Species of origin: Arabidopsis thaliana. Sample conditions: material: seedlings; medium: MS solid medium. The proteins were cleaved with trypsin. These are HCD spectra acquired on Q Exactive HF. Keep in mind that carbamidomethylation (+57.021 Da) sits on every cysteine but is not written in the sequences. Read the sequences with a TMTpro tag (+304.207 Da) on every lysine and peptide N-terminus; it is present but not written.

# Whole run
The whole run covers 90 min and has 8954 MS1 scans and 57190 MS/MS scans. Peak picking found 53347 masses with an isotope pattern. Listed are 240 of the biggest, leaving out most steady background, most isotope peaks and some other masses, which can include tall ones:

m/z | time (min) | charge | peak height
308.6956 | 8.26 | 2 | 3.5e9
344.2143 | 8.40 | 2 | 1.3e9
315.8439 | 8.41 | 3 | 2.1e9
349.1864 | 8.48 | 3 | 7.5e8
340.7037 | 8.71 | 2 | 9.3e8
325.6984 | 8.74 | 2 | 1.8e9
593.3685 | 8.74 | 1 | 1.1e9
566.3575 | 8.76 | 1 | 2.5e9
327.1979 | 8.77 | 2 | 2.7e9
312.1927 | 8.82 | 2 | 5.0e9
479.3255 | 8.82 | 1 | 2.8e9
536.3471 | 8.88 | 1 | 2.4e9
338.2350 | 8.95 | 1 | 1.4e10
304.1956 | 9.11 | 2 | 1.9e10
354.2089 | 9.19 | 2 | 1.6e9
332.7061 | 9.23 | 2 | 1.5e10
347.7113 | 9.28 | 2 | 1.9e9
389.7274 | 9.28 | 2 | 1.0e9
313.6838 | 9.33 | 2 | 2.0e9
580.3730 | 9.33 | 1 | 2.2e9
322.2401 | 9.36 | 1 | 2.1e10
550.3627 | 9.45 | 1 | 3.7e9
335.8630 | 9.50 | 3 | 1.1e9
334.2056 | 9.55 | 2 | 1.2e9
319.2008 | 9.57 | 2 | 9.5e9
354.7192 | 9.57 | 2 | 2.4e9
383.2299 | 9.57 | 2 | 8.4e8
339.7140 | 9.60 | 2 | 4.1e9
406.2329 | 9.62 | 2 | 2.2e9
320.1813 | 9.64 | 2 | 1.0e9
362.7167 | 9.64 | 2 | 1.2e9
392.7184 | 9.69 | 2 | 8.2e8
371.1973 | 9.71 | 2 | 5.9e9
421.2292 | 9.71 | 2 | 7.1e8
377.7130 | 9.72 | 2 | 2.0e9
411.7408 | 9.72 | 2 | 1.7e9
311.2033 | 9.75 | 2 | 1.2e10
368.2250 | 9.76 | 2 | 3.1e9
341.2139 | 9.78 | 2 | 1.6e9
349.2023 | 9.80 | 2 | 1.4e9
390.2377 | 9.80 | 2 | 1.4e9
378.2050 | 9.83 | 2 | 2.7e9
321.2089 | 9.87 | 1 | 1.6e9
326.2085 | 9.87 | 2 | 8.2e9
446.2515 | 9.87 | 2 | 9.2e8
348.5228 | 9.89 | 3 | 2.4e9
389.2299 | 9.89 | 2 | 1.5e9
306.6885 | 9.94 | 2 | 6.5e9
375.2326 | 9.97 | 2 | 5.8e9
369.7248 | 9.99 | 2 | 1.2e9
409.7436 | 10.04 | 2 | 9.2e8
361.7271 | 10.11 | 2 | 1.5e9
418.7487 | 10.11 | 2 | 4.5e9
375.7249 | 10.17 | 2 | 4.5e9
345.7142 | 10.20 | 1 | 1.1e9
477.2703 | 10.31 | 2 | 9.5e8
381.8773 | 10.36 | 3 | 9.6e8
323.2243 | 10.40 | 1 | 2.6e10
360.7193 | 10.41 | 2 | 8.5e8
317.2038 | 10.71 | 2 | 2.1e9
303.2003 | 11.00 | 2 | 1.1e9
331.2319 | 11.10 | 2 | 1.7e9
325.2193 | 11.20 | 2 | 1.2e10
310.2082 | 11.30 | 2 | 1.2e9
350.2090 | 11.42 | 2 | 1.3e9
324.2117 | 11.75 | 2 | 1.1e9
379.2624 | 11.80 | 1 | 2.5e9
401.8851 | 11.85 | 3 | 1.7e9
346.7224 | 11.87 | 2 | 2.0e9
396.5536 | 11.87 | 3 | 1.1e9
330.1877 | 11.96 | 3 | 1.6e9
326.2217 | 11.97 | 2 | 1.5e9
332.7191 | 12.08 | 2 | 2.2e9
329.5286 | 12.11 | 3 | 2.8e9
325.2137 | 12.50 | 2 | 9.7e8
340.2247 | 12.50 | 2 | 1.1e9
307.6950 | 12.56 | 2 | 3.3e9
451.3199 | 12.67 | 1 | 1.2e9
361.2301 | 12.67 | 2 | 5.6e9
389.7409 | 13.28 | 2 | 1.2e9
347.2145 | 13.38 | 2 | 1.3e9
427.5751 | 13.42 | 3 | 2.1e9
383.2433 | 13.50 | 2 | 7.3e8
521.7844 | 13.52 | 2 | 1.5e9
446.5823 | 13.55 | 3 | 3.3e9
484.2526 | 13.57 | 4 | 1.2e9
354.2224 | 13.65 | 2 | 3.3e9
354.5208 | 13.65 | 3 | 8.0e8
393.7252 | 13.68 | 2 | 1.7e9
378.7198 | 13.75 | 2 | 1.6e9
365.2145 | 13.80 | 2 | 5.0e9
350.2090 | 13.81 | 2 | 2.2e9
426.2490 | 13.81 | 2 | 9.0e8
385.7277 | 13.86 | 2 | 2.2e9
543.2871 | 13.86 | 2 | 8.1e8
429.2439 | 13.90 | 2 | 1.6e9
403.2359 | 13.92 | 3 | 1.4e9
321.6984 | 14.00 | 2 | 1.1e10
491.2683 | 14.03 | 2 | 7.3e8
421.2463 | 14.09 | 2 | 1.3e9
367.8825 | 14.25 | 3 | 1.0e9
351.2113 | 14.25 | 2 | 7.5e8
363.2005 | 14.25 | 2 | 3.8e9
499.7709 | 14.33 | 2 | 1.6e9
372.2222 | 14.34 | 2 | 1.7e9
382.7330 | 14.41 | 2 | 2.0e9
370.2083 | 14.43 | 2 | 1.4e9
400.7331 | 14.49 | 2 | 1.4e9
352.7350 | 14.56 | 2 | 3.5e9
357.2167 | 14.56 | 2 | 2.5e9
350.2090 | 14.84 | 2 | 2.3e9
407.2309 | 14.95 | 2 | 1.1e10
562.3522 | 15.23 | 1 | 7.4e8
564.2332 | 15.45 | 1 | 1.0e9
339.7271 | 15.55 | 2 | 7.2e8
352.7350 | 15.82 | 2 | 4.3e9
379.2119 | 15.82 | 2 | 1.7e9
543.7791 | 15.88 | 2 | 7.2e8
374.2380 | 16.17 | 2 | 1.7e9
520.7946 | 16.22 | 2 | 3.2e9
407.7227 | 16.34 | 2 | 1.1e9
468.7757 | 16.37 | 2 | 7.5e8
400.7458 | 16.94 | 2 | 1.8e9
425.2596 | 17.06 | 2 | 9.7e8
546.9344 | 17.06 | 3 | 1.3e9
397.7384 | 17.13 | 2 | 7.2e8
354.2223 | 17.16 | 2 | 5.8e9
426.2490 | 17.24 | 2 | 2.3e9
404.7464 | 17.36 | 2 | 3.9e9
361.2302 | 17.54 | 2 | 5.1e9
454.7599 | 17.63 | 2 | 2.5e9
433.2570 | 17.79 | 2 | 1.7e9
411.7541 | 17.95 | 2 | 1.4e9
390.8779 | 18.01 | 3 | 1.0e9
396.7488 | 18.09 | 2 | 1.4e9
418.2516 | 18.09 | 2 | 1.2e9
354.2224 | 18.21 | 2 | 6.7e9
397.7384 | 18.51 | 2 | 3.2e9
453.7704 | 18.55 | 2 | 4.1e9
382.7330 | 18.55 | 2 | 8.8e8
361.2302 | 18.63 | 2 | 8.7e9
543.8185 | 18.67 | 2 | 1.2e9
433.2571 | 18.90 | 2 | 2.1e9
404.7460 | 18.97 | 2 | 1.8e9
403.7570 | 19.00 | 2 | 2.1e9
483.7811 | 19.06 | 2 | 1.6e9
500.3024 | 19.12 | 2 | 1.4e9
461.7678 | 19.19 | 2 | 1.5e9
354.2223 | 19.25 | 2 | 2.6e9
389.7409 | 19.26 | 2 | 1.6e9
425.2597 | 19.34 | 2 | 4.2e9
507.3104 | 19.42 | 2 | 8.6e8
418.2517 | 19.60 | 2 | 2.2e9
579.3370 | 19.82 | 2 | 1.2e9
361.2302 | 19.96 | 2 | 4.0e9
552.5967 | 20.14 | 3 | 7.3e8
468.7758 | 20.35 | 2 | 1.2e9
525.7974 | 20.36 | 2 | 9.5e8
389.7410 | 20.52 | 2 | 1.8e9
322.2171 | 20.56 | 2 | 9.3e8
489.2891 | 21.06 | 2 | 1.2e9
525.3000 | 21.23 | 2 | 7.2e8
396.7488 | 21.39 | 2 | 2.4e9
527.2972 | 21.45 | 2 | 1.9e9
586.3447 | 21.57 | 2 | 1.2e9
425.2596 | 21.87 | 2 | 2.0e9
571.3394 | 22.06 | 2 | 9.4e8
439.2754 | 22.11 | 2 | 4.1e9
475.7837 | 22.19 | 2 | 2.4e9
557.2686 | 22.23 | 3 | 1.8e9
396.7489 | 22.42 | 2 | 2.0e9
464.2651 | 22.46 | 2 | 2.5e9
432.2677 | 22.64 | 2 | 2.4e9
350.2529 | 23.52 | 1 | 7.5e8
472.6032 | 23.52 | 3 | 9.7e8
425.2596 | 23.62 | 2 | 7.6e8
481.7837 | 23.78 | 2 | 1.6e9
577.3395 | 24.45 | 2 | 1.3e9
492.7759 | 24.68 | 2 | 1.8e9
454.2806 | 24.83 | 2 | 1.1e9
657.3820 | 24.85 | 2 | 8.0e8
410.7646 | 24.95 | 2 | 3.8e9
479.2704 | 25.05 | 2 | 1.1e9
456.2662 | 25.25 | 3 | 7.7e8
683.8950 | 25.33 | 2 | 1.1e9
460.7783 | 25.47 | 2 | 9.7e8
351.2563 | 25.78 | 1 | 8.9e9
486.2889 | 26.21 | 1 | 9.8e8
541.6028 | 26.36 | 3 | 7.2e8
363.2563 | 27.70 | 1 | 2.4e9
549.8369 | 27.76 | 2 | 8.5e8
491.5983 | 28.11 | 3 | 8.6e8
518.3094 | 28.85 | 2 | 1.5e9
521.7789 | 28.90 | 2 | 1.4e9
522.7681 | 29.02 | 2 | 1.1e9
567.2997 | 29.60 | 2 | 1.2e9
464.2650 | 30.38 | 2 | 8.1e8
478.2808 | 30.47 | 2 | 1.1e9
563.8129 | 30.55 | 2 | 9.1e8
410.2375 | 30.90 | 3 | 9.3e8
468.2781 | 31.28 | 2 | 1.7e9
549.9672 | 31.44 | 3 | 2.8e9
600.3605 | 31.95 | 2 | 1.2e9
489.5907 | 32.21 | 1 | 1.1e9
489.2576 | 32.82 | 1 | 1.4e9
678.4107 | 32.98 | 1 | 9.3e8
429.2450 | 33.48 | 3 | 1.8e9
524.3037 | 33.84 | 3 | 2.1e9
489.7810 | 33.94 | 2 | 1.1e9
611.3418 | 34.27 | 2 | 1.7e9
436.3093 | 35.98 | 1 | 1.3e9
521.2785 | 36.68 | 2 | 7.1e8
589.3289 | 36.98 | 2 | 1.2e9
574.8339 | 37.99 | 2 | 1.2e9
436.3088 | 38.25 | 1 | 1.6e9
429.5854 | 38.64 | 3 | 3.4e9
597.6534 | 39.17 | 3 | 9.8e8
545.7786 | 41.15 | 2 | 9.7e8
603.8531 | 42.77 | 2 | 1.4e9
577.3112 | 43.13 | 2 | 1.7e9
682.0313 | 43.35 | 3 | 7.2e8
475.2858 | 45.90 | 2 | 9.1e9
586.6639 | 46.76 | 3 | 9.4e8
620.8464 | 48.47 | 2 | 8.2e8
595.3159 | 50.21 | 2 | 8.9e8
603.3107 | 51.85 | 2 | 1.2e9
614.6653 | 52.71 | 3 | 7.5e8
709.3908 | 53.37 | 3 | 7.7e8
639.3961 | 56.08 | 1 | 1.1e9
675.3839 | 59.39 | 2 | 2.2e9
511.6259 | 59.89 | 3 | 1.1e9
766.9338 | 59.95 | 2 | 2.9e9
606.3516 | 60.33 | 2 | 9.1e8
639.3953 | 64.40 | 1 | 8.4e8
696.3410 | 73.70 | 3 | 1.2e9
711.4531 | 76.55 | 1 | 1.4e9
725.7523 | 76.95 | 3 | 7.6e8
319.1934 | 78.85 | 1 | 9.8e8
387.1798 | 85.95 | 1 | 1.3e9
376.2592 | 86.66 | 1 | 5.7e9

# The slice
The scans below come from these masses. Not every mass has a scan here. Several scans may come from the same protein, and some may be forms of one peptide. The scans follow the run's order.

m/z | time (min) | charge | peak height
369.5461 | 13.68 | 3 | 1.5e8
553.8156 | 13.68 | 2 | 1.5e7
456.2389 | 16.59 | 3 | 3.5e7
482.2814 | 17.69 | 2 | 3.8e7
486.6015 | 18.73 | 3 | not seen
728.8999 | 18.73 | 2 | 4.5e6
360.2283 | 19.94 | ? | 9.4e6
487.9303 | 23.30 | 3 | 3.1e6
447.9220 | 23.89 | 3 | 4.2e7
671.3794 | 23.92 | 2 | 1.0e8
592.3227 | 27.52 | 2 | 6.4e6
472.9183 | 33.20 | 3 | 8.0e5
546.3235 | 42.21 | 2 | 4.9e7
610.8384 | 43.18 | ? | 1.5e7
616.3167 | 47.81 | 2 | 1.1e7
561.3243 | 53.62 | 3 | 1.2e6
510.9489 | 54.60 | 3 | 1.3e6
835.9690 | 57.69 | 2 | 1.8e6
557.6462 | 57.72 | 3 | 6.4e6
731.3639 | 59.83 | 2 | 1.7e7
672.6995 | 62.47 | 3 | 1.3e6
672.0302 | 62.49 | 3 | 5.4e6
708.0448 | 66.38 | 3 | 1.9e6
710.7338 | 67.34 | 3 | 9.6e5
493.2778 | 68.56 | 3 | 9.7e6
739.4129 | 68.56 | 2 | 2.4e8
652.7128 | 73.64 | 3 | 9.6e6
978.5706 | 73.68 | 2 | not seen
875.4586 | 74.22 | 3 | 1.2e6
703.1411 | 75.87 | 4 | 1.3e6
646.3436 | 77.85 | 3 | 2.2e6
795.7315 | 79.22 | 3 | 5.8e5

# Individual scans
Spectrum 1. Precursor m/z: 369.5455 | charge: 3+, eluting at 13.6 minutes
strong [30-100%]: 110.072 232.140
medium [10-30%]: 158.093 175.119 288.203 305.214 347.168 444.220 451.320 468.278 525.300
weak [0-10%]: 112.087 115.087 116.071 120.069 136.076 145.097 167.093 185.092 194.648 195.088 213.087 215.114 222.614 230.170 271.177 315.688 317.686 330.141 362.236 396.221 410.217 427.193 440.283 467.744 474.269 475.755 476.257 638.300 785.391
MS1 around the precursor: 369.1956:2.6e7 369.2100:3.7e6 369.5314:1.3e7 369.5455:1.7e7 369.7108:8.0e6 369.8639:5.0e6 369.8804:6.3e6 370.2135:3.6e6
Assignments: 175.119 (y1+ +R), 288.203 (y2+ +L), 474.269 (y4+ +GE), 315.688 (y5++ +R), 362.236 (b1+ +G), 410.217 (b5++), 158.093 (y1-NH3+), 271.177 (y2-NH3+), 112.087 (Imm-R-NH3), 305.214 (intact tag)
Interpretation: GDRGELR, probability 99%
From: Plastid-lipid-associated protein 6, chloroplastic (PAP6, Q9LW57)

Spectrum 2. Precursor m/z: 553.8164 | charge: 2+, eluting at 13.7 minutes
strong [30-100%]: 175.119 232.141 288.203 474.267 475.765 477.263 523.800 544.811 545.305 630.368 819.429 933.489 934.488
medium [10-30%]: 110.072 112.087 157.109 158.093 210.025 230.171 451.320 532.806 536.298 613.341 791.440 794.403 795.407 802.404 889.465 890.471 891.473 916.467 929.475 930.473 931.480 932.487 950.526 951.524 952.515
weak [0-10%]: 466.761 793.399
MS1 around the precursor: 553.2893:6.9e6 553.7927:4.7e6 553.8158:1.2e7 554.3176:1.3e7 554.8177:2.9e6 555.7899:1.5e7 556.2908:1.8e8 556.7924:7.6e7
Same neutral mass as scan 1, at another charge and at about the same time. Shared peaks include scan 1's y1+, y2+ and y4+.
Assignments: 175.119 (y1+ +R), 288.203 (y2+ +L), 474.267 (y4+ +GE), 630.368 (y5+ +R), 477.263 (b2+ +GD), 819.429 (b5+ +RGE), 466.761 (b6++ +L), 157.109 (y1-H2O+), 158.093 (y1-NH3+), 613.341 (y5-NH3+), 802.404 (b5-NH3+), 791.440 (a5+), 544.811 (parent-H2O++), 545.305 (parent-NH3++), 112.087 (Imm-R-NH3)
Interpretation: GDRGELR, probability 90%
From: Plastid-lipid-associated protein 6, chloroplastic (PAP6, Q9LW57)

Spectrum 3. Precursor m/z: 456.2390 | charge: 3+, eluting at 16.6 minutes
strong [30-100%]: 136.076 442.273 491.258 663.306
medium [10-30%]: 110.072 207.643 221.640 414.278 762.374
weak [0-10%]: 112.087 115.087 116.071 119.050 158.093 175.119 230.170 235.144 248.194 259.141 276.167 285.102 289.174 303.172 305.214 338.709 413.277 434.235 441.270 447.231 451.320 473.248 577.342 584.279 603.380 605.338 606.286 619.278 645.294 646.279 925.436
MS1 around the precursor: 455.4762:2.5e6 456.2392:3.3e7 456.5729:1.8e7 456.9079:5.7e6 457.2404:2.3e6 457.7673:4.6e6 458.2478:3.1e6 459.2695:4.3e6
Assignments: 175.119 (y1+ +R), 276.167 (y2+ +T), 434.235 (y4+ +GT), 491.258 (y5+ +G), 606.286 (y6+ +D), 663.306 (y7+ +G), 762.374 (y8+ +V), 925.436 (y9+ +Y), 442.273 (b1+ +H), 221.640 (b1++), 605.338 (b2+ +Y), 303.172 (b2++), 158.093 (y1-NH3+), 259.141 (y2-NH3+), 473.248 (y5-H2O+), 645.294 (y7-H2O+), 646.279 (y7-NH3+), 414.278 (a1+), 577.342 (a2+), 110.072 (Imm-H), 112.087 (Imm-R-NH3), 136.076 (Imm-Y), 305.214 (intact tag)
Interpretation: HYVGDGGTTR, probability 99%
From: Glycosyl hydrolase family protein (BGLC3, A0A1P8B9U3)

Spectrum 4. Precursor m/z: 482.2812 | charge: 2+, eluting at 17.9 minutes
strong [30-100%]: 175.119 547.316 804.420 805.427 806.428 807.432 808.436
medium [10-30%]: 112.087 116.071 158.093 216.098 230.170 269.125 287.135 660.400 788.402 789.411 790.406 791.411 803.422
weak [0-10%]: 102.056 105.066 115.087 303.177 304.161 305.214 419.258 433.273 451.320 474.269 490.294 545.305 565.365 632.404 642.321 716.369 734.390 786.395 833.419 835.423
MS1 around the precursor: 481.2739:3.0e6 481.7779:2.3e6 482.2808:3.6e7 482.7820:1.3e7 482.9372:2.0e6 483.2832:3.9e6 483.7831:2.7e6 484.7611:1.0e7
Assignments: 175.119 (y1+ +R), 304.161 (y2+ +E), 474.269 (y4+ +GI), 433.273 (b2+ +AG), 490.294 (b3+ +G), 547.316 (b4+ +G), 660.400 (b5+ +I), 158.093 (y1-NH3+), 287.135 (y2-NH3+), 632.404 (a5+), 102.056 (Imm-E), 112.087 (Imm-R-NH3), 305.214 (intact tag)
Interpretation: AGGGIER, probability 70%
From: Dynamin-related protein 4C (C24_LOCUS4904, A0A5S9WQX6), if the peptide is right

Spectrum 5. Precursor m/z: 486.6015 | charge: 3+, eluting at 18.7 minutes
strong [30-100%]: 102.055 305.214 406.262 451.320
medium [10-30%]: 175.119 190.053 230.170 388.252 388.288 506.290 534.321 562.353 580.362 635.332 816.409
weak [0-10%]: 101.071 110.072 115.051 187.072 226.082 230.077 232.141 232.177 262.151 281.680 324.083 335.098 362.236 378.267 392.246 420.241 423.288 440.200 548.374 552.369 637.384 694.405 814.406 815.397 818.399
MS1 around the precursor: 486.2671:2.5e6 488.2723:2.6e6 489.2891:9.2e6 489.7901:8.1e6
Assignments: 451.320 (y1+ +K), 580.362 (y2+ +E), 637.384 (y3+ +G), 694.405 (y4+ +G), 406.262 (b1+ +T), 534.321 (b2+ +Q), 562.353 (y2-H2O+), 281.680 (y2-H2O++), 378.267 (a1+), 115.051 (GG internal), 187.072 (GE internal), 230.077 (ND internal), 101.071 (Imm-Q), 102.055 (Imm-E), 305.214 (intact tag)
Interpretation: TQNDGGEK selected as M+1, probability 99%
From: Calcium-dependent protein kinase 21 (CPK21, Q9ZSA2)

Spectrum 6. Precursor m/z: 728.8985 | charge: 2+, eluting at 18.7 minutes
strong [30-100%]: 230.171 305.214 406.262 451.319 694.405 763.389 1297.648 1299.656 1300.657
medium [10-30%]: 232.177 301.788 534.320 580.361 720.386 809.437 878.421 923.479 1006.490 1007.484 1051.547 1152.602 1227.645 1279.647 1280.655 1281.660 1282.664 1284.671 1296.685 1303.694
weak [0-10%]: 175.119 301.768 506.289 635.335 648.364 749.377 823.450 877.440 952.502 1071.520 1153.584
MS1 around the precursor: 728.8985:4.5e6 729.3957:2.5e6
Assignments: 451.319 (y1+ +K), 580.361 (y2+ +E), 694.405 (y4+ +GG), 809.437 (y5+ +D), 923.479 (y6+ +N), 1051.547 (y7+ +Q), 406.262 (b1+ +T), 534.320 (b2+ +Q), 648.364 (b3+ +N), 763.389 (b4+ +D), 877.440 (b6+ +GG), 1006.490 (b7+ +E), 720.386 (parent-NH3++), 305.214 (intact tag)
Interpretation: TQNDGGEK, probability 99%
From: Calcium-dependent protein kinase 21 (CPK21, Q9ZSA2)

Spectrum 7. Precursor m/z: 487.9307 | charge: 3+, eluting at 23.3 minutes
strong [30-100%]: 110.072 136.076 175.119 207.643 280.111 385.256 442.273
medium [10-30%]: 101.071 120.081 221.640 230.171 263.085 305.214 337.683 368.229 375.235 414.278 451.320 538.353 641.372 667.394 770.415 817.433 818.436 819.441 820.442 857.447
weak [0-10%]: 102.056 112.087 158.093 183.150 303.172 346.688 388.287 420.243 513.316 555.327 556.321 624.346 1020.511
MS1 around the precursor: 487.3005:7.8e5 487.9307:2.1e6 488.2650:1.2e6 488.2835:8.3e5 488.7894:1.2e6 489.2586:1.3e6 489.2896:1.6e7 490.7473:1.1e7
Assignments: 175.119 (y1+ +R), 385.256 (y3+ +PL), 513.316 (y4+ +Q), 641.372 (y5+ +Q), 770.415 (y6+ +E), 857.447 (y7+ +S), 1020.511 (y8+ +Y), 442.273 (b1+ +H), 221.640 (b1++), 303.172 (b2++ +Y), 346.688 (b3++ +S), 158.093 (y1-NH3+), 368.229 (y3-NH3+), 624.346 (y5-NH3+), 337.683 (b3-H2O++), 414.278 (a1+), 101.071 (Imm-Q), 102.056 (Imm-E), 110.072 (Imm-H), 112.087 (Imm-R-NH3), 136.076 (Imm-Y), 305.214 (intact tag)
Interpretation: HYSEQQPLR, probability 99%
From: ARM repeat superfamily protein (Q9LHK2)

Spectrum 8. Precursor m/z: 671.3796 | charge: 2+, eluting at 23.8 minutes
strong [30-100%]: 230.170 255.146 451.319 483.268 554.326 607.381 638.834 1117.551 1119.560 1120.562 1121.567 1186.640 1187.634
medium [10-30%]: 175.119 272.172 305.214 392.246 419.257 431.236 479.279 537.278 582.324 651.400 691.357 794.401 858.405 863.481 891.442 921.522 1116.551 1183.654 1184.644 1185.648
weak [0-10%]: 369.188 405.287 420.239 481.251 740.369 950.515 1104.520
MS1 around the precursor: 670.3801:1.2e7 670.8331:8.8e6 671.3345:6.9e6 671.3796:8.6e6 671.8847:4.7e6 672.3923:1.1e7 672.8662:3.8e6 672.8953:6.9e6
Assignments: 451.319 (y1+ +K), 651.400 (y3+ +AE), 863.481 (y5+ +PD), 950.515 (y6+ +S), 392.246 (b1+ +S), 479.279 (b2+ +S), 691.357 (b4+ +PD), 891.442 (b6+ +AE), 305.214 (intact tag)
Interpretation: SSPDAEK, probability 90%
From: Oxygen-evolving enhancer protein 3-2, chloroplastic (PSBQ2, Q41932)

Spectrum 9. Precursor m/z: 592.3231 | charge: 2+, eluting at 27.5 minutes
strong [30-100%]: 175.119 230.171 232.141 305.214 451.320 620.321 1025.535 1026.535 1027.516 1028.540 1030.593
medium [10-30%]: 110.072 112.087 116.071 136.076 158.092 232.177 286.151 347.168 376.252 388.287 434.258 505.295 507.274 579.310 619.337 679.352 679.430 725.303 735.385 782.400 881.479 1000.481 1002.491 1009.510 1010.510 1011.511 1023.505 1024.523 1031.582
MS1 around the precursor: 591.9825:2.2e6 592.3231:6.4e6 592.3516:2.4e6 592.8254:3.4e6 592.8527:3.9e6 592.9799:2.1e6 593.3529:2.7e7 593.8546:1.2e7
Assignments: 175.119 (y1+ +R), 679.352 (y5+), 376.252 (b1+ +A), 505.295 (b2+ +E), 619.337 (b3+ +N), 782.400 (b4+ +Y), 158.092 (y1-NH3+), 286.151 (y2-NH3+), 112.087 (Imm-R-NH3), 136.076 (Imm-Y), 305.214 (intact tag)
Interpretation: AENYVQR, probability 99%
From: Putative RRM-containing protein (BPL4, Q8L9M9)

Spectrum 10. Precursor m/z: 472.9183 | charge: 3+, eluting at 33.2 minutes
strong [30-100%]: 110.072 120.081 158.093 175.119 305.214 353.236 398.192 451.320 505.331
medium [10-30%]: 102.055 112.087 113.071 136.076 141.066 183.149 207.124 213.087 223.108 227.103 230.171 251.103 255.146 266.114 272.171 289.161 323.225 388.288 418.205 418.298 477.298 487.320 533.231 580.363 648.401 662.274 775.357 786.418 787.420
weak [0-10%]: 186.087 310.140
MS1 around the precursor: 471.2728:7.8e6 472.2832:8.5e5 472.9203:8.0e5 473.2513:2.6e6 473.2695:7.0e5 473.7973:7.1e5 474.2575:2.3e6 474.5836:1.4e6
Assignments: 175.119 (y1+ +R), 289.161 (y2+ +N), 418.205 (y3+ +E), 533.231 (y4+ +D), 662.274 (y5+ +E), 775.357 (y6+ +L), 418.298 (b1+ +L), 505.331 (b2+ +S), 158.093 (y1-NH3+), 487.320 (b2-H2O+), 102.055 (Imm-E), 110.072 (Imm-H), 112.087 (Imm-R-NH3), 305.214 (intact tag)
Interpretation: LSHLEDENR, probability 99%
From: Trans-Golgi network-localized SYP41-interacting protein 1 (TNO1, F4I9A2)

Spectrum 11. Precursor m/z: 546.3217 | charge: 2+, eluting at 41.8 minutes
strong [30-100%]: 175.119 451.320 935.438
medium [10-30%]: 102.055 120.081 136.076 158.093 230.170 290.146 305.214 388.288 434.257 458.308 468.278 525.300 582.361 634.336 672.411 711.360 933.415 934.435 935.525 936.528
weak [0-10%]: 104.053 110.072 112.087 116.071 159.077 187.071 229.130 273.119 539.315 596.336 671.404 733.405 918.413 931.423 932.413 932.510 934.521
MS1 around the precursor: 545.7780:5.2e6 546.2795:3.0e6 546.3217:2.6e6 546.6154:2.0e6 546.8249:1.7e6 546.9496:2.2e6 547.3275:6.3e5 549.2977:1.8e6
Assignments: 175.119 (y1+ +R), 458.308 (y4+ +VIA), 634.336 (b3+ +DVD), 733.405 (b4+ +V), 158.093 (y1-NH3+), 229.130 (y2-NH3+), 112.087 (Imm-R-NH3), 305.214 (intact tag)
Interpretation: DVDVIAR, probability 75%
From: Trans-Golgi network-localized SYP41-interacting protein 1 (TNO1, F4I9A2), if the peptide is right

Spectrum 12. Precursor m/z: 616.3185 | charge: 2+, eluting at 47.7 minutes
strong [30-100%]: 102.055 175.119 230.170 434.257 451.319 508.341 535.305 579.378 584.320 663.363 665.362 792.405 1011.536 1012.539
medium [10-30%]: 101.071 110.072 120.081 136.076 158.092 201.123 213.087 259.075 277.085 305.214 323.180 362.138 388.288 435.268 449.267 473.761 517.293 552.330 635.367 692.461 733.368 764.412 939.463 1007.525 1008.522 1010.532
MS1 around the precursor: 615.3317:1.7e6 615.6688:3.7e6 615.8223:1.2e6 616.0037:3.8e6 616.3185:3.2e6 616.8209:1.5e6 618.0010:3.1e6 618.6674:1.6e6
Assignments: 175.119 (y1+ +R), 435.268 (y3+ +FL), 665.362 (y5+ +TE), 158.092 (y1-NH3+), 733.368 (b4-CH4SO+), 584.320 (parent-CH4SO++), 102.055 (Imm-E), 120.081 (Imm-F), 305.214 (intact tag)
Interpretation: M(ox)DTEFLR, probability 90%
From: NADH--cytochrome b5 reductase 1 (CBR1, Q9ZNT1)
Probably co-isolated: ETQEM(ox)VDLAGK, 3+, precursor 615.67. Ions: 451.319 (y1+), 508.341 (y2+), 535.305 (b2+), 579.378 (y3+), 663.363 (b3+), 692.461 (y4+), 792.405 (b4+)

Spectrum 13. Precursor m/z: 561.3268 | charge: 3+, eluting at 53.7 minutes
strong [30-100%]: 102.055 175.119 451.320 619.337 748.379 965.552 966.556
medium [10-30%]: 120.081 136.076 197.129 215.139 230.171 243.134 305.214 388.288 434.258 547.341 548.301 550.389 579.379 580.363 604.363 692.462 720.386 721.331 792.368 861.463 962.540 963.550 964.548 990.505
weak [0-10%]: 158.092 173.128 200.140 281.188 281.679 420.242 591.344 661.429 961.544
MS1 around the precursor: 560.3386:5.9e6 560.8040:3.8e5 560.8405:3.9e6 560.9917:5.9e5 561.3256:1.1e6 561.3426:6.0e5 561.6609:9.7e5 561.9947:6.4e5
Assignments: 451.320 (y1+ +K), 579.379 (y2+ +Q), 692.462 (y3+ +L), 434.258 (b1+ +E), 548.301 (b2+ +N), 619.337 (b3+ +A), 748.379 (b4+ +E), 861.463 (b5+ +L), 990.505 (b6+ +E), 281.679 (y2-NH3++), 591.344 (a3+), 720.386 (a4+), 215.139 (EL-CO internal), 243.134 (EL internal), 102.055 (Imm-E), 305.214 (intact tag)
Interpretation: ENAELELQK, probability 99%
From: Trans-Golgi network-localized SYP41-interacting protein 1 (TNO1, F4I9A2)

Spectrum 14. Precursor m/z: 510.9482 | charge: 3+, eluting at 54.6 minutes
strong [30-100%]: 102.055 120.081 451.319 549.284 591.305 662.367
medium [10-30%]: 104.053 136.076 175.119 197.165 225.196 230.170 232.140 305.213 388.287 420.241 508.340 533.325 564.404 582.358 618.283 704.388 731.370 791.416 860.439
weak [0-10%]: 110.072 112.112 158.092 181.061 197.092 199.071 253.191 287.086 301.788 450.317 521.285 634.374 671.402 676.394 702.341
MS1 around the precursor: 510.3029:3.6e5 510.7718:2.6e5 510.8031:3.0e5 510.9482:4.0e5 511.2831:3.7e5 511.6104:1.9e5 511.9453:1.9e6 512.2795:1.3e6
Assignments: 451.319 (y1+ +K), 582.358 (y2+ +M), 420.241 (b1+ +D), 549.284 (b2+ +E), 662.367 (b3+ +L), 791.416 (b4+ +E), 860.439 (b5-H2O+), 521.285 (a2+), 634.374 (a3+), 102.055 (Imm-E), 104.053 (Imm-M), 305.213 (intact tag)
Interpretation: DELESAMK, probability 99%
From: Calcium-dependent protein kinase 21 (CPK21, Q9ZSA2) (or a close relative)

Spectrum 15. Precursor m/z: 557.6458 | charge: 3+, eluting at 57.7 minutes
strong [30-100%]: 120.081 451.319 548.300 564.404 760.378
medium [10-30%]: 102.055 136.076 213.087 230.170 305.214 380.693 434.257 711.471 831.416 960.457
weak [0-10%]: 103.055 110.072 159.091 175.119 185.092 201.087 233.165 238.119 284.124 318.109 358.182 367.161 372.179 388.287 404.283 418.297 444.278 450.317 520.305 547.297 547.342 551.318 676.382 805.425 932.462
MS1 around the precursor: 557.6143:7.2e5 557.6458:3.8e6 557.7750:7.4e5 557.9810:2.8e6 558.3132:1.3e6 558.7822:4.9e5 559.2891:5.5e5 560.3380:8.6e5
Assignments: 451.319 (y1+ +K), 564.404 (y2+ +I), 711.471 (y3+ +F), 434.257 (b1+ +E), 548.300 (b2+ +N), 760.378 (b4+ +PD), 831.416 (b5+ +A), 960.457 (b6+ +E), 520.305 (a2+), 932.462 (a6+), 185.092 (PD-CO internal), 201.087 (AE internal), 213.087 (PD internal), 284.124 (PDA internal), 102.055 (Imm-E), 120.081 (Imm-F), 305.214 (intact tag)
Interpretation: ENPDAEFIK, probability 99%
From: Glycosyl hydrolase family protein (BGLC3, A0A1P8B9U3)

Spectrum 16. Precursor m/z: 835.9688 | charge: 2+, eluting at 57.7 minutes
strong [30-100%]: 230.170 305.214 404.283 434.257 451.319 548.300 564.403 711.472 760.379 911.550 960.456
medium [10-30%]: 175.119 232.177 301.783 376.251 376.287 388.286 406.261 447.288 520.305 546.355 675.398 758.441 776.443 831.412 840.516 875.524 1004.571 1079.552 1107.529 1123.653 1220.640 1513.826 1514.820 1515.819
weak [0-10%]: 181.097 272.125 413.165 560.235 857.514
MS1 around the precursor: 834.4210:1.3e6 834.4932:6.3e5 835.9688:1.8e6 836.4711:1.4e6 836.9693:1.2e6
Same neutral mass as scan 15, in a different charge state and at about the same time. Shared peaks include scan 15's b1+, b2+, b4+, b5+, b6+, y1+, y2+ and y3+.
Assignments: 451.319 (y1+ +K), 564.403 (y2+ +I), 711.472 (y3+ +F), 840.516 (y4+ +E), 911.550 (y5+ +A), 434.257 (b1+ +E), 548.300 (b2+ +N), 760.379 (b4+ +PD), 831.412 (b5+ +A), 960.456 (b6+ +E), 1107.529 (b7+ +F), 1220.640 (y8-NH3+), 406.261 (a1+), 520.305 (a2+), 413.165 (PDAE internal), 560.235 (PDAEF internal), 305.214 (intact tag)
Interpretation: ENPDAEFIK, probability 99%
From: Glycosyl hydrolase family protein (BGLC3, A0A1P8B9U3)

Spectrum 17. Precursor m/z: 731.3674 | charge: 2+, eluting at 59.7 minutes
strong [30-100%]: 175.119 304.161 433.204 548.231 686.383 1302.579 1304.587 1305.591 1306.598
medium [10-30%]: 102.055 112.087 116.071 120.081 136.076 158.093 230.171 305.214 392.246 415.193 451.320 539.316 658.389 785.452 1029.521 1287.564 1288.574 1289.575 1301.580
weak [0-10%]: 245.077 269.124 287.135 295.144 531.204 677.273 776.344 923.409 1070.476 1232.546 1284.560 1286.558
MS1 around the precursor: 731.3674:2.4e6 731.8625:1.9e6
Assignments: 175.119 (y1+ +R), 304.161 (y2+ +E), 433.204 (y3+ +E), 548.231 (y4+ +D), 677.273 (y5+ +E), 776.344 (y6+ +V), 923.409 (y7+ +F), 1070.476 (y8+ +F), 392.246 (b1+ +S), 539.316 (b2+ +F), 686.383 (b3+ +F), 785.452 (b4+ +V), 1029.521 (b6+ +ED), 158.093 (y1-NH3+), 287.135 (y2-NH3+), 415.193 (y3-H2O+), 531.204 (y4-NH3+), 658.389 (a3+), 245.077 (ED internal), 295.144 (FF internal), 102.055 (Imm-E), 112.087 (Imm-R-NH3), 120.081 (Imm-F), 305.214 (intact tag)
Interpretation: SFFVEDEER, probability 90%
From: Annexin D4 (ANN4, Q9ZVJ6)

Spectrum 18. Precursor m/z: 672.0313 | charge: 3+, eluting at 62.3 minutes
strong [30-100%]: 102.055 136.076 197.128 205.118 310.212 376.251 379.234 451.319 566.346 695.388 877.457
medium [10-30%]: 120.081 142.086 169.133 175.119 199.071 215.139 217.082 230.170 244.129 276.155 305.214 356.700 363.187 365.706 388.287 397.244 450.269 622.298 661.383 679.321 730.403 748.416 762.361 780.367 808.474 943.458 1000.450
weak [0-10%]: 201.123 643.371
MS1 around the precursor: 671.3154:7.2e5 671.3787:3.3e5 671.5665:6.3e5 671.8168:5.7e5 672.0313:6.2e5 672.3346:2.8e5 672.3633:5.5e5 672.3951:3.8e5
Assignments: 451.319 (y1+ +K), 566.346 (y2+ +D), 695.388 (y3+ +E), 808.474 (y4+ +I), 376.251 (b1+ +A), 661.383 (b4+ +PST), 748.416 (b5+ +S), 877.457 (b6+ +E), 643.371 (b4-H2O+), 730.403 (b5-H2O+), 102.055 (Imm-E), 305.214 (intact tag)
Interpretation: APSTSEISEIEDK, probability 99%
From: Trans-Golgi network-localized SYP41-interacting protein 1 (TNO1, F4I9A2)
Probably co-isolated: DSDGTYGVVDYTNYDDM(ox)K, 4+, precursor 671.32. Ions: 622.298 (b3+), 679.321 (b4+), 780.367 (b5+), 1000.450 (b7+)

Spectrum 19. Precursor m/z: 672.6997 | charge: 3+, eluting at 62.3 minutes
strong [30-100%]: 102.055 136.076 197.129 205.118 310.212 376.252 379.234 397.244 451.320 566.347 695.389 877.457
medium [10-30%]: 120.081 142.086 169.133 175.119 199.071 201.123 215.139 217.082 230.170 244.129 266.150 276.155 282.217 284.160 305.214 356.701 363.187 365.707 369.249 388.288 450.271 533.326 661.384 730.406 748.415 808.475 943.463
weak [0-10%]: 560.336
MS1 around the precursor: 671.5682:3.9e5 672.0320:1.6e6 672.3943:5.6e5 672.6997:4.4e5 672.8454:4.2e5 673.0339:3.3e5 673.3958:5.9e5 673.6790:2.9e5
Assignments: 451.320 (y1+ +K), 566.347 (y2+ +D), 695.389 (y3+ +E), 808.475 (y4+ +I), 376.252 (b1+ +A), 560.336 (b3+ +PS), 661.384 (b4+ +T), 748.415 (b5+ +S), 877.457 (b6+ +E), 730.406 (b5-H2O+), 102.055 (Imm-E), 305.214 (intact tag)
Interpretation: APSTSEISEIEDK selected as M+2, probability 99%
From: Trans-Golgi network-localized SYP41-interacting protein 1 (TNO1, F4I9A2)

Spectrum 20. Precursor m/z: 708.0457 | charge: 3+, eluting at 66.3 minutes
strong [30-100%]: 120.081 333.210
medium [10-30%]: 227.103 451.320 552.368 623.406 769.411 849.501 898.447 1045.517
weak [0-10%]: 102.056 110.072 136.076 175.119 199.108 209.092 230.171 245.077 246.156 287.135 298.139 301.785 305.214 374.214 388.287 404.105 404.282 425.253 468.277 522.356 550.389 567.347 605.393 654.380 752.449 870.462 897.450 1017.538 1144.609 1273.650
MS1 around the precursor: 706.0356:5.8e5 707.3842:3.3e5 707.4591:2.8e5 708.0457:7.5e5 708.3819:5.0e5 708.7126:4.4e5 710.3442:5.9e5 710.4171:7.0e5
Assignments: 451.320 (y1+ +K), 552.368 (y2+ +T), 623.406 (y3+ +A), 752.449 (y4+ +E), 849.501 (y5+ +P), 425.253 (y5++), 468.277 (b1+ +Y), 567.347 (b2+ +V), 654.380 (b3+ +S), 769.411 (b4+ +D), 898.447 (b5+ +E), 1045.517 (b6+ +F), 605.393 (y3-H2O+), 199.108 (EP-CO internal), 209.092 (EP-H2O internal), 227.103 (EP internal), 245.077 (DE internal), 298.139 (PEA internal), 102.056 (Imm-E), 120.081 (Imm-F), 136.076 (Imm-Y), 305.214 (intact tag)
Interpretation: YVSDEFVEPEATK, probability 99%
From: Nuclear transport factor 2 (NTF2) family protein with RNA binding (RRM-RBD-RNP motifs) domain-containing protein (At2g03640, F4IT98)

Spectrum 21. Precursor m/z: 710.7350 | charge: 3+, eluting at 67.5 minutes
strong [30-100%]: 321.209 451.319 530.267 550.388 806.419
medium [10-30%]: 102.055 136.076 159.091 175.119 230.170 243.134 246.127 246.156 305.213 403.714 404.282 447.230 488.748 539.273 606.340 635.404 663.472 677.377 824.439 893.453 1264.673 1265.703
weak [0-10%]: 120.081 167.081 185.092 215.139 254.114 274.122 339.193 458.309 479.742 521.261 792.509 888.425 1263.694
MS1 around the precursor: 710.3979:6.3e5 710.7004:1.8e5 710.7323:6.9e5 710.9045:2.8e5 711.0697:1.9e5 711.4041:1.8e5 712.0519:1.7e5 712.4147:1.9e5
Assignments: 451.319 (y1+ +K), 550.388 (y2+ +V), 663.472 (y3+ +L), 792.509 (y4+ +E), 606.340 (b3+ +ATE), 677.377 (b4+ +A), 806.419 (b5+ +E), 893.453 (b6+ +S), 102.055 (Imm-E), 305.213 (intact tag)
Interpretation: ATEAESTTELELVK selected as M+1, probability 99%
From: Trans-Golgi network-localized SYP41-interacting protein 1 (TNO1, F4I9A2)

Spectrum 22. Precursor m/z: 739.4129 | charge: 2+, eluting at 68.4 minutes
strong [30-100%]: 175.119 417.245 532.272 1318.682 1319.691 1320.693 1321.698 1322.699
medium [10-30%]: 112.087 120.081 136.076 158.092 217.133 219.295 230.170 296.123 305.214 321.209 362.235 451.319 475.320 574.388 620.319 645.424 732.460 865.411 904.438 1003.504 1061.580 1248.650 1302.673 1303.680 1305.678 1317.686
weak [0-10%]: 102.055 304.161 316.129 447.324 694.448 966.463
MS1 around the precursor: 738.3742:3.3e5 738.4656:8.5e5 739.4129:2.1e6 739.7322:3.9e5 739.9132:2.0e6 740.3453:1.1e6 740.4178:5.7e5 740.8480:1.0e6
Assignments: 175.119 (y1+ +R), 304.161 (y2+ +E), 417.245 (y3+ +L), 532.272 (y4+ +D), 904.438 (y8+), 1003.504 (y9+ +V), 362.235 (b1+ +G), 475.320 (b2+ +L), 574.388 (b3+ +V), 645.424 (b4+ +A), 732.460 (b5+ +S), 1061.580 (b8+ +VDD), 158.092 (y1-NH3+), 447.324 (a2+), 102.055 (Imm-E), 112.087 (Imm-R-NH3), 305.214 (intact tag)
Interpretation: GLVASVDDLER, probability 99%
From: Plastid-lipid-associated protein 6, chloroplastic (PAP6, Q9LW57)

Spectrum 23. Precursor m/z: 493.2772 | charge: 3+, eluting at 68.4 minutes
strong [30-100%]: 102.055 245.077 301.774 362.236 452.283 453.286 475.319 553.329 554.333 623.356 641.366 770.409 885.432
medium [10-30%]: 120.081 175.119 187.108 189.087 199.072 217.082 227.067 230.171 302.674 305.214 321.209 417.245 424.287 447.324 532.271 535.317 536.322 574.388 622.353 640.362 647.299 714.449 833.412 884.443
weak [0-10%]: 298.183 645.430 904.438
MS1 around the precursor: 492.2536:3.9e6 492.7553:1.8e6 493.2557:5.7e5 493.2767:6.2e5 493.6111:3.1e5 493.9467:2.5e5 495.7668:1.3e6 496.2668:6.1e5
Same neutral mass as scan 22, in a different charge state and at about the same time. Shared peaks include scan 22's b1+, b2+, b3+, b4+, y1+, y3+, y4+ and y8+.
Assignments: 175.119 (y1+ +R), 417.245 (y3+ +LE), 532.271 (y4+ +D), 647.299 (y5+ +D), 904.438 (y8+ +ASV), 362.236 (b1+ +G), 475.319 (b2+ +L), 574.388 (b3+ +V), 645.430 (b4+ +A), 714.449 (b5-H2O+), 447.324 (a2+), 102.055 (Imm-E), 305.214 (intact tag)
Interpretation: GLVASVDDLER, probability 99%
From: Plastid-lipid-associated protein 6, chloroplastic (PAP6, Q9LW57)

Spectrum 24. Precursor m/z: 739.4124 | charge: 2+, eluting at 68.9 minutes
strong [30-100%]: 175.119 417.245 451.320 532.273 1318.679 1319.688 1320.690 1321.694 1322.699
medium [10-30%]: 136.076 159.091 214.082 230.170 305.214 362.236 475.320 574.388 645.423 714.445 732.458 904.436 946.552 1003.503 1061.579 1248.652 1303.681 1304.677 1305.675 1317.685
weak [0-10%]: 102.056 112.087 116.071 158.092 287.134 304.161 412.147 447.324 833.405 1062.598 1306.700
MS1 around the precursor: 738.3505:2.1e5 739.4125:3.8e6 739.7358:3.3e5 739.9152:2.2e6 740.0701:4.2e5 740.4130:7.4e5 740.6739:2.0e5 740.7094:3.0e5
Same neutral mass as scan 23, in a different charge state and at about the same time. Recurring here: that scan's b1+, b2+, b3+, b4+, y1+, y3+, y4+ and y8+.
Assignments: 175.119 (y1+ +R), 304.161 (y2+ +E), 417.245 (y3+ +L), 532.273 (y4+ +D), 833.405 (y7+ +SVD), 904.436 (y8+ +A), 1003.503 (y9+ +V), 362.236 (b1+ +G), 475.320 (b2+ +L), 574.388 (b3+ +V), 645.423 (b4+ +A), 732.458 (b5+ +S), 946.552 (b7+ +VD), 1061.579 (b8+ +D), 158.092 (y1-NH3+), 287.134 (y2-NH3+), 714.445 (b5-H2O+), 447.324 (a2+), 102.056 (Imm-E), 112.087 (Imm-R-NH3), 305.214 (intact tag)
Interpretation: GLVASVDDLER, probability 99%
From: Plastid-lipid-associated protein 6, chloroplastic (PAP6, Q9LW57)

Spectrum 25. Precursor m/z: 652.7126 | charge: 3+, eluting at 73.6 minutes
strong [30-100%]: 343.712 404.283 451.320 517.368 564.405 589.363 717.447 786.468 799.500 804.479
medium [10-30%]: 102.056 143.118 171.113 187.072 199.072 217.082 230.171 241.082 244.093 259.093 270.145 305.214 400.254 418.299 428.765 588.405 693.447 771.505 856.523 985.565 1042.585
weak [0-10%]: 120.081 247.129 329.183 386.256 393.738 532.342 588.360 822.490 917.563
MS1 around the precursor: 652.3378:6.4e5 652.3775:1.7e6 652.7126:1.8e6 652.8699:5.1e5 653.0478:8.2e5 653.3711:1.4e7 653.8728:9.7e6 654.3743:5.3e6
Assignments: 451.320 (y1+ +K), 564.405 (y2+ +I), 693.447 (y3+ +E), 822.490 (y4+ +E), 404.283 (b1+ +V), 517.368 (b2+ +I), 588.405 (b3+ +A), 717.447 (b4+ +E), 804.479 (b5+ +S), 917.563 (b6+ +L), 786.468 (b5-H2O+), 199.072 (ES-H2O internal), 217.082 (ES internal), 241.082 (EE-H2O internal), 259.093 (EE internal), 102.056 (Imm-E), 305.214 (intact tag)
Interpretation: VIAESLSEEEIK selected as M+1, probability 99%
From: Calcium-dependent protein kinase 21 (CPK21, Q9ZSA2) (or a close relative)

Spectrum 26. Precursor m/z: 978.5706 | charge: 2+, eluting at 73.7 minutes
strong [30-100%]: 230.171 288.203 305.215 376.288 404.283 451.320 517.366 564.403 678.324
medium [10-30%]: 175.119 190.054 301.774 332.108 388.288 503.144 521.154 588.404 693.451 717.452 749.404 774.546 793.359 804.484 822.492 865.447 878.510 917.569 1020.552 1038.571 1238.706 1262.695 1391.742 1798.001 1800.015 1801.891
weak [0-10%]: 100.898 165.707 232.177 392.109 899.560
Assignments: 451.320 (y1+ +K), 564.403 (y2+ +I), 693.451 (y3+ +E), 822.492 (y4+ +E), 1038.571 (y6+ +SE), 1238.706 (y8+ +SL), 404.283 (b1+ +V), 517.366 (b2+ +I), 588.404 (b3+ +A), 717.452 (b4+ +E), 804.484 (b5+ +S), 917.569 (b6+ +L), 1262.695 (b9+ +SEE), 1391.742 (b10+ +E), 1020.552 (y6-H2O+), 899.560 (b6-H2O+), 376.288 (a1+), 305.215 (intact tag)
Interpretation: VIAESLSEEEIK selected as M+1, probability 99%
From: Calcium-dependent protein kinase 21 (CPK21, Q9ZSA2) (or a close relative)

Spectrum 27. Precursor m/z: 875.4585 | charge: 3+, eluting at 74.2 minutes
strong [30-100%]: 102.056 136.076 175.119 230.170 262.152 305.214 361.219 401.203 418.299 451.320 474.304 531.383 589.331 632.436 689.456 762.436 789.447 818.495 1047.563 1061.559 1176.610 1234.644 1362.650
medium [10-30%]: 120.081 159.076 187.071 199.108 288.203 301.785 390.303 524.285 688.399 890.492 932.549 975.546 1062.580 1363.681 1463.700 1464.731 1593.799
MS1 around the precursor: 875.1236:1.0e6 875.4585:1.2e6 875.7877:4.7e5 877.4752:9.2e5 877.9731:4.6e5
Assignments: 175.119 (y1+ +R), 262.152 (y2+ +S), 361.219 (y3+ +V), 474.304 (y4+ +I), 589.331 (y5+ +D), 688.399 (y6+ +V), 789.447 (y7+ +T), 890.492 (y8+ +T), 1061.559 (y10+ +GN), 1362.650 (y13+ +GED), 1463.700 (y14+ +T), 418.299 (b1+ +L), 531.383 (b2+ +L), 632.436 (b3+ +T), 689.456 (b4+ +G), 818.495 (b5+ +E), 1047.563 (b7+ +ND), 390.303 (a1+), 159.076 (TG internal), 187.071 (GE internal), 401.203 (LTGE internal), 102.056 (Imm-E), 305.214 (intact tag)
Interpretation: LLTGENDLTGEDGNTTVDIVSR selected as M+1, probability 90%
From: Trans-Golgi network-localized SYP41-interacting protein 1 (TNO1, F4I9A2)

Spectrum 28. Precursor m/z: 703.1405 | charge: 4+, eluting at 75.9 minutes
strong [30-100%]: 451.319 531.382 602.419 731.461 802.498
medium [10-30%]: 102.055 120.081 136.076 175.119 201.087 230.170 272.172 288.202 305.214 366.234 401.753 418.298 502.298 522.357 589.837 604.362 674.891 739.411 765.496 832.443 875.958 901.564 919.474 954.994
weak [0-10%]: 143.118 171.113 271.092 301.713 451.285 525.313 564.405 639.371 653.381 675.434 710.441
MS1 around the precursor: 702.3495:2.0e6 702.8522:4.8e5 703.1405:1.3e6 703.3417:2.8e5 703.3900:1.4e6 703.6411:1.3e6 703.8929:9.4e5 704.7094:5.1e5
Assignments: 175.119 (y1+ +R), 502.298 (y4+ +EVV), 525.313 (y6++ +KD), 589.837 (y7++ +E), 639.371 (y8++ +V), 674.891 (y9++ +A), 739.411 (y10++ +E), 832.443 (y12++ +GE), 875.958 (y13++ +S), 919.474 (y14++ +S), 954.994 (y15++ +A), 418.298 (b1+ +I), 531.382 (b2+ +L), 602.419 (b3+ +A), 731.461 (b4+ +E), 802.498 (b5+ +A), 901.564 (b6+ +V), 143.118 (AV-CO internal), 171.113 (AV internal), 201.087 (AE internal), 102.055 (Imm-E), 305.214 (intact tag)
Interpretation: ILAEAVASSGEEAVEKDEVVR, probability 99%
From: Annexin D4 (ANN4, Q9ZVJ6)

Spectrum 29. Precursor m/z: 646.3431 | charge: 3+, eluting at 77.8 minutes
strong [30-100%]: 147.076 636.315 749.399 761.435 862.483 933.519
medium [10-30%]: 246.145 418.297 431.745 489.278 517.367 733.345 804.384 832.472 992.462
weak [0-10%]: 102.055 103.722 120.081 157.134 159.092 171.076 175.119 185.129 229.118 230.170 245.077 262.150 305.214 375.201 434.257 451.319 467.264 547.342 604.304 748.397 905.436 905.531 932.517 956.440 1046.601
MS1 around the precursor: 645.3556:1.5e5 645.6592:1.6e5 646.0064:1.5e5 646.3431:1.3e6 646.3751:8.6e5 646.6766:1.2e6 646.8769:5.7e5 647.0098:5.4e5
Assignments: 175.119 (y1+ +R), 262.150 (y2+ +S), 489.278 (y4+ +NI), 604.304 (y5+ +D), 733.345 (y6+ +E), 804.384 (y7+ +A), 905.436 (y8+ +T), 992.462 (y9+ +S), 418.297 (b1+ +L), 517.367 (b2+ +V), 761.435 (b4+ +ED), 832.472 (b5+ +A), 102.055 (Imm-E), 305.214 (intact tag)
Interpretation: LVEDALSTAEDNISR, probability 99%
From: Trans-Golgi network-localized SYP41-interacting protein 1 (TNO1, F4I9A2)

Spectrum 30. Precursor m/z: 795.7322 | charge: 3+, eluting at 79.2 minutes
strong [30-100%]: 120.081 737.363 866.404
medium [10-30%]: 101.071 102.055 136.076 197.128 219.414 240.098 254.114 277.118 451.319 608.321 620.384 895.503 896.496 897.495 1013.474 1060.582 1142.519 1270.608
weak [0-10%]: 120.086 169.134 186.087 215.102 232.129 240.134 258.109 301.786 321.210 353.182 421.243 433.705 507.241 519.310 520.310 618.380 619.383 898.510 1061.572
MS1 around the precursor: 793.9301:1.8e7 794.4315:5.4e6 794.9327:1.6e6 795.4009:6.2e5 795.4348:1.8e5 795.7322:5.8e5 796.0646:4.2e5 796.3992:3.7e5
Assignments: 232.129 (y2+ +NV), 608.321 (b3+ +STD), 737.363 (b4+ +E), 866.404 (b5+ +E), 1013.474 (b6+ +F), 1142.519 (b7+ +E), 215.102 (y2-NH3+), 186.087 (AN internal), 240.098 (EQ-H2O internal), 258.109 (EQ internal), 277.118 (EF internal), 101.071 (Imm-Q), 102.055 (Imm-E), 120.081 (Imm-F)
Interpretation: STDEEFEQLLTNPSSVANV selected as M+1, probability 90%
From: hypothetical protein (AXX17_At2g31170, A0A178VQZ0)

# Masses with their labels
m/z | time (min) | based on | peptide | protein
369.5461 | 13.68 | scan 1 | GDRGELR | PAP6
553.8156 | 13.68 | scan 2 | GDRGELR | PAP6
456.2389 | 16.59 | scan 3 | HYVGDGGTTR | BGLC3
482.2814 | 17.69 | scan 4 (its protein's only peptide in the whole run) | AGGGIER (uncertain) | Dynamin-related protein 4C (A0A5S9WQX6), if the peptide is right (rests on one peptide)
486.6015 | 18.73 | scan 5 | TQNDGGEK selected as M+1 | CPK21
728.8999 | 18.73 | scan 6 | TQNDGGEK | CPK21
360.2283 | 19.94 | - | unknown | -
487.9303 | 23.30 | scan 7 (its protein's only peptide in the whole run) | HYSEQQPLR | ARM repeat superfamily protein (Q9LHK2) (rests on one peptide)
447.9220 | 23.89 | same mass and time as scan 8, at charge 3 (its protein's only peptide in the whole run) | SSPDAEK | PSBQ2 (rests on one peptide)
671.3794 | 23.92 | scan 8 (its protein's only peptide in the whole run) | SSPDAEK | PSBQ2 (rests on one peptide)
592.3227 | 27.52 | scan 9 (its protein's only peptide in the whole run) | AENYVQR | BPL4 (rests on one peptide)
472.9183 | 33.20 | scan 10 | LSHLEDENR | TNO1
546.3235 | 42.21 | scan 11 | DVDVIAR (uncertain) | TNO1, if the peptide is right
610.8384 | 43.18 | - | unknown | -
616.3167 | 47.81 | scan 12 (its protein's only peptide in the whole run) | M(ox)DTEFLR | CBR1 (rests on one peptide)
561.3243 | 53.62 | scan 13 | ENAELELQK | TNO1
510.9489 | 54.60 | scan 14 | DELESAMK | CPK21 (or a close relative)
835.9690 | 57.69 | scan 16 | ENPDAEFIK | BGLC3
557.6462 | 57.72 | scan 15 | ENPDAEFIK | BGLC3
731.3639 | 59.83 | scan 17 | SFFVEDEER | ANN4
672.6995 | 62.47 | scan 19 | APSTSEISEIEDK selected as M+2 | TNO1
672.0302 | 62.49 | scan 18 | APSTSEISEIEDK | TNO1
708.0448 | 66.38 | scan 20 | YVSDEFVEPEATK | Nuclear transport factor 2 (NTF2) family protein with RNA binding (RRM-RBD-RNP motifs) domain-containing protein (F4IT98)
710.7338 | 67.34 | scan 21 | ATEAESTTELELVK selected as M+1 | TNO1
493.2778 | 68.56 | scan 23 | GLVASVDDLER | PAP6
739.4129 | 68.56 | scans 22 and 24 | GLVASVDDLER | PAP6
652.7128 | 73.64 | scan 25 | VIAESLSEEEIK selected as M+1 | CPK21 (or a close relative)
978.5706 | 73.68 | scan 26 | VIAESLSEEEIK selected as M+1 | CPK21 (or a close relative)
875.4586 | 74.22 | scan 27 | LLTGENDLTGEDGNTTVDIVSR selected as M+1 | TNO1
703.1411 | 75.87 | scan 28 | ILAEAVASSGEEAVEKDEVVR | ANN4
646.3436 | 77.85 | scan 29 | LVEDALSTAEDNISR | TNO1
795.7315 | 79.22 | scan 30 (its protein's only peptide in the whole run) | STDEEFEQLLTNPSSVANV selected as M+1 | hypothetical protein (A0A178VQZ0) (rests on one peptide)

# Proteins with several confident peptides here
- Scans 1, 2, 22, 23 and 24: 2 peptides of Plastid-lipid-associated protein 6, chloroplastic (PAP6, Q9LW57). These scans cover residues 101-111 and 273-279 of its 284 residues.
- Scans 3, 15 and 16: 2 peptides of Glycosyl hydrolase family protein (BGLC3, A0A1P8B9U3). These scans cover residues 249-258 and 506-514 of its 682 residues.
- Scans 5, 6, 14, 25 and 26: 3 peptides of Calcium-dependent protein kinase 21 (CPK21, Q9ZSA2). These scans cover residues 11-18, 372-383 and 475-482 of its 531 residues. 2 of the peptides could also come from a close relative.
- Scans 10, 13, 18, 19, 21, 27 and 29: 6 peptides of Trans-Golgi network-localized SYP41-interacting protein 1 (TNO1, F4I9A2). These scans cover residues 97-118, 276-284, 882-896, 909-917, 1525-1538 and 1645-1657 of its 1767 residues. Scan 11 may belong here too.
- Scans 17 and 28: 2 peptides of Annexin D4 (ANN4, Q9ZVJ6). These scans cover residues 48-56 and 177-197 of its 319 residues.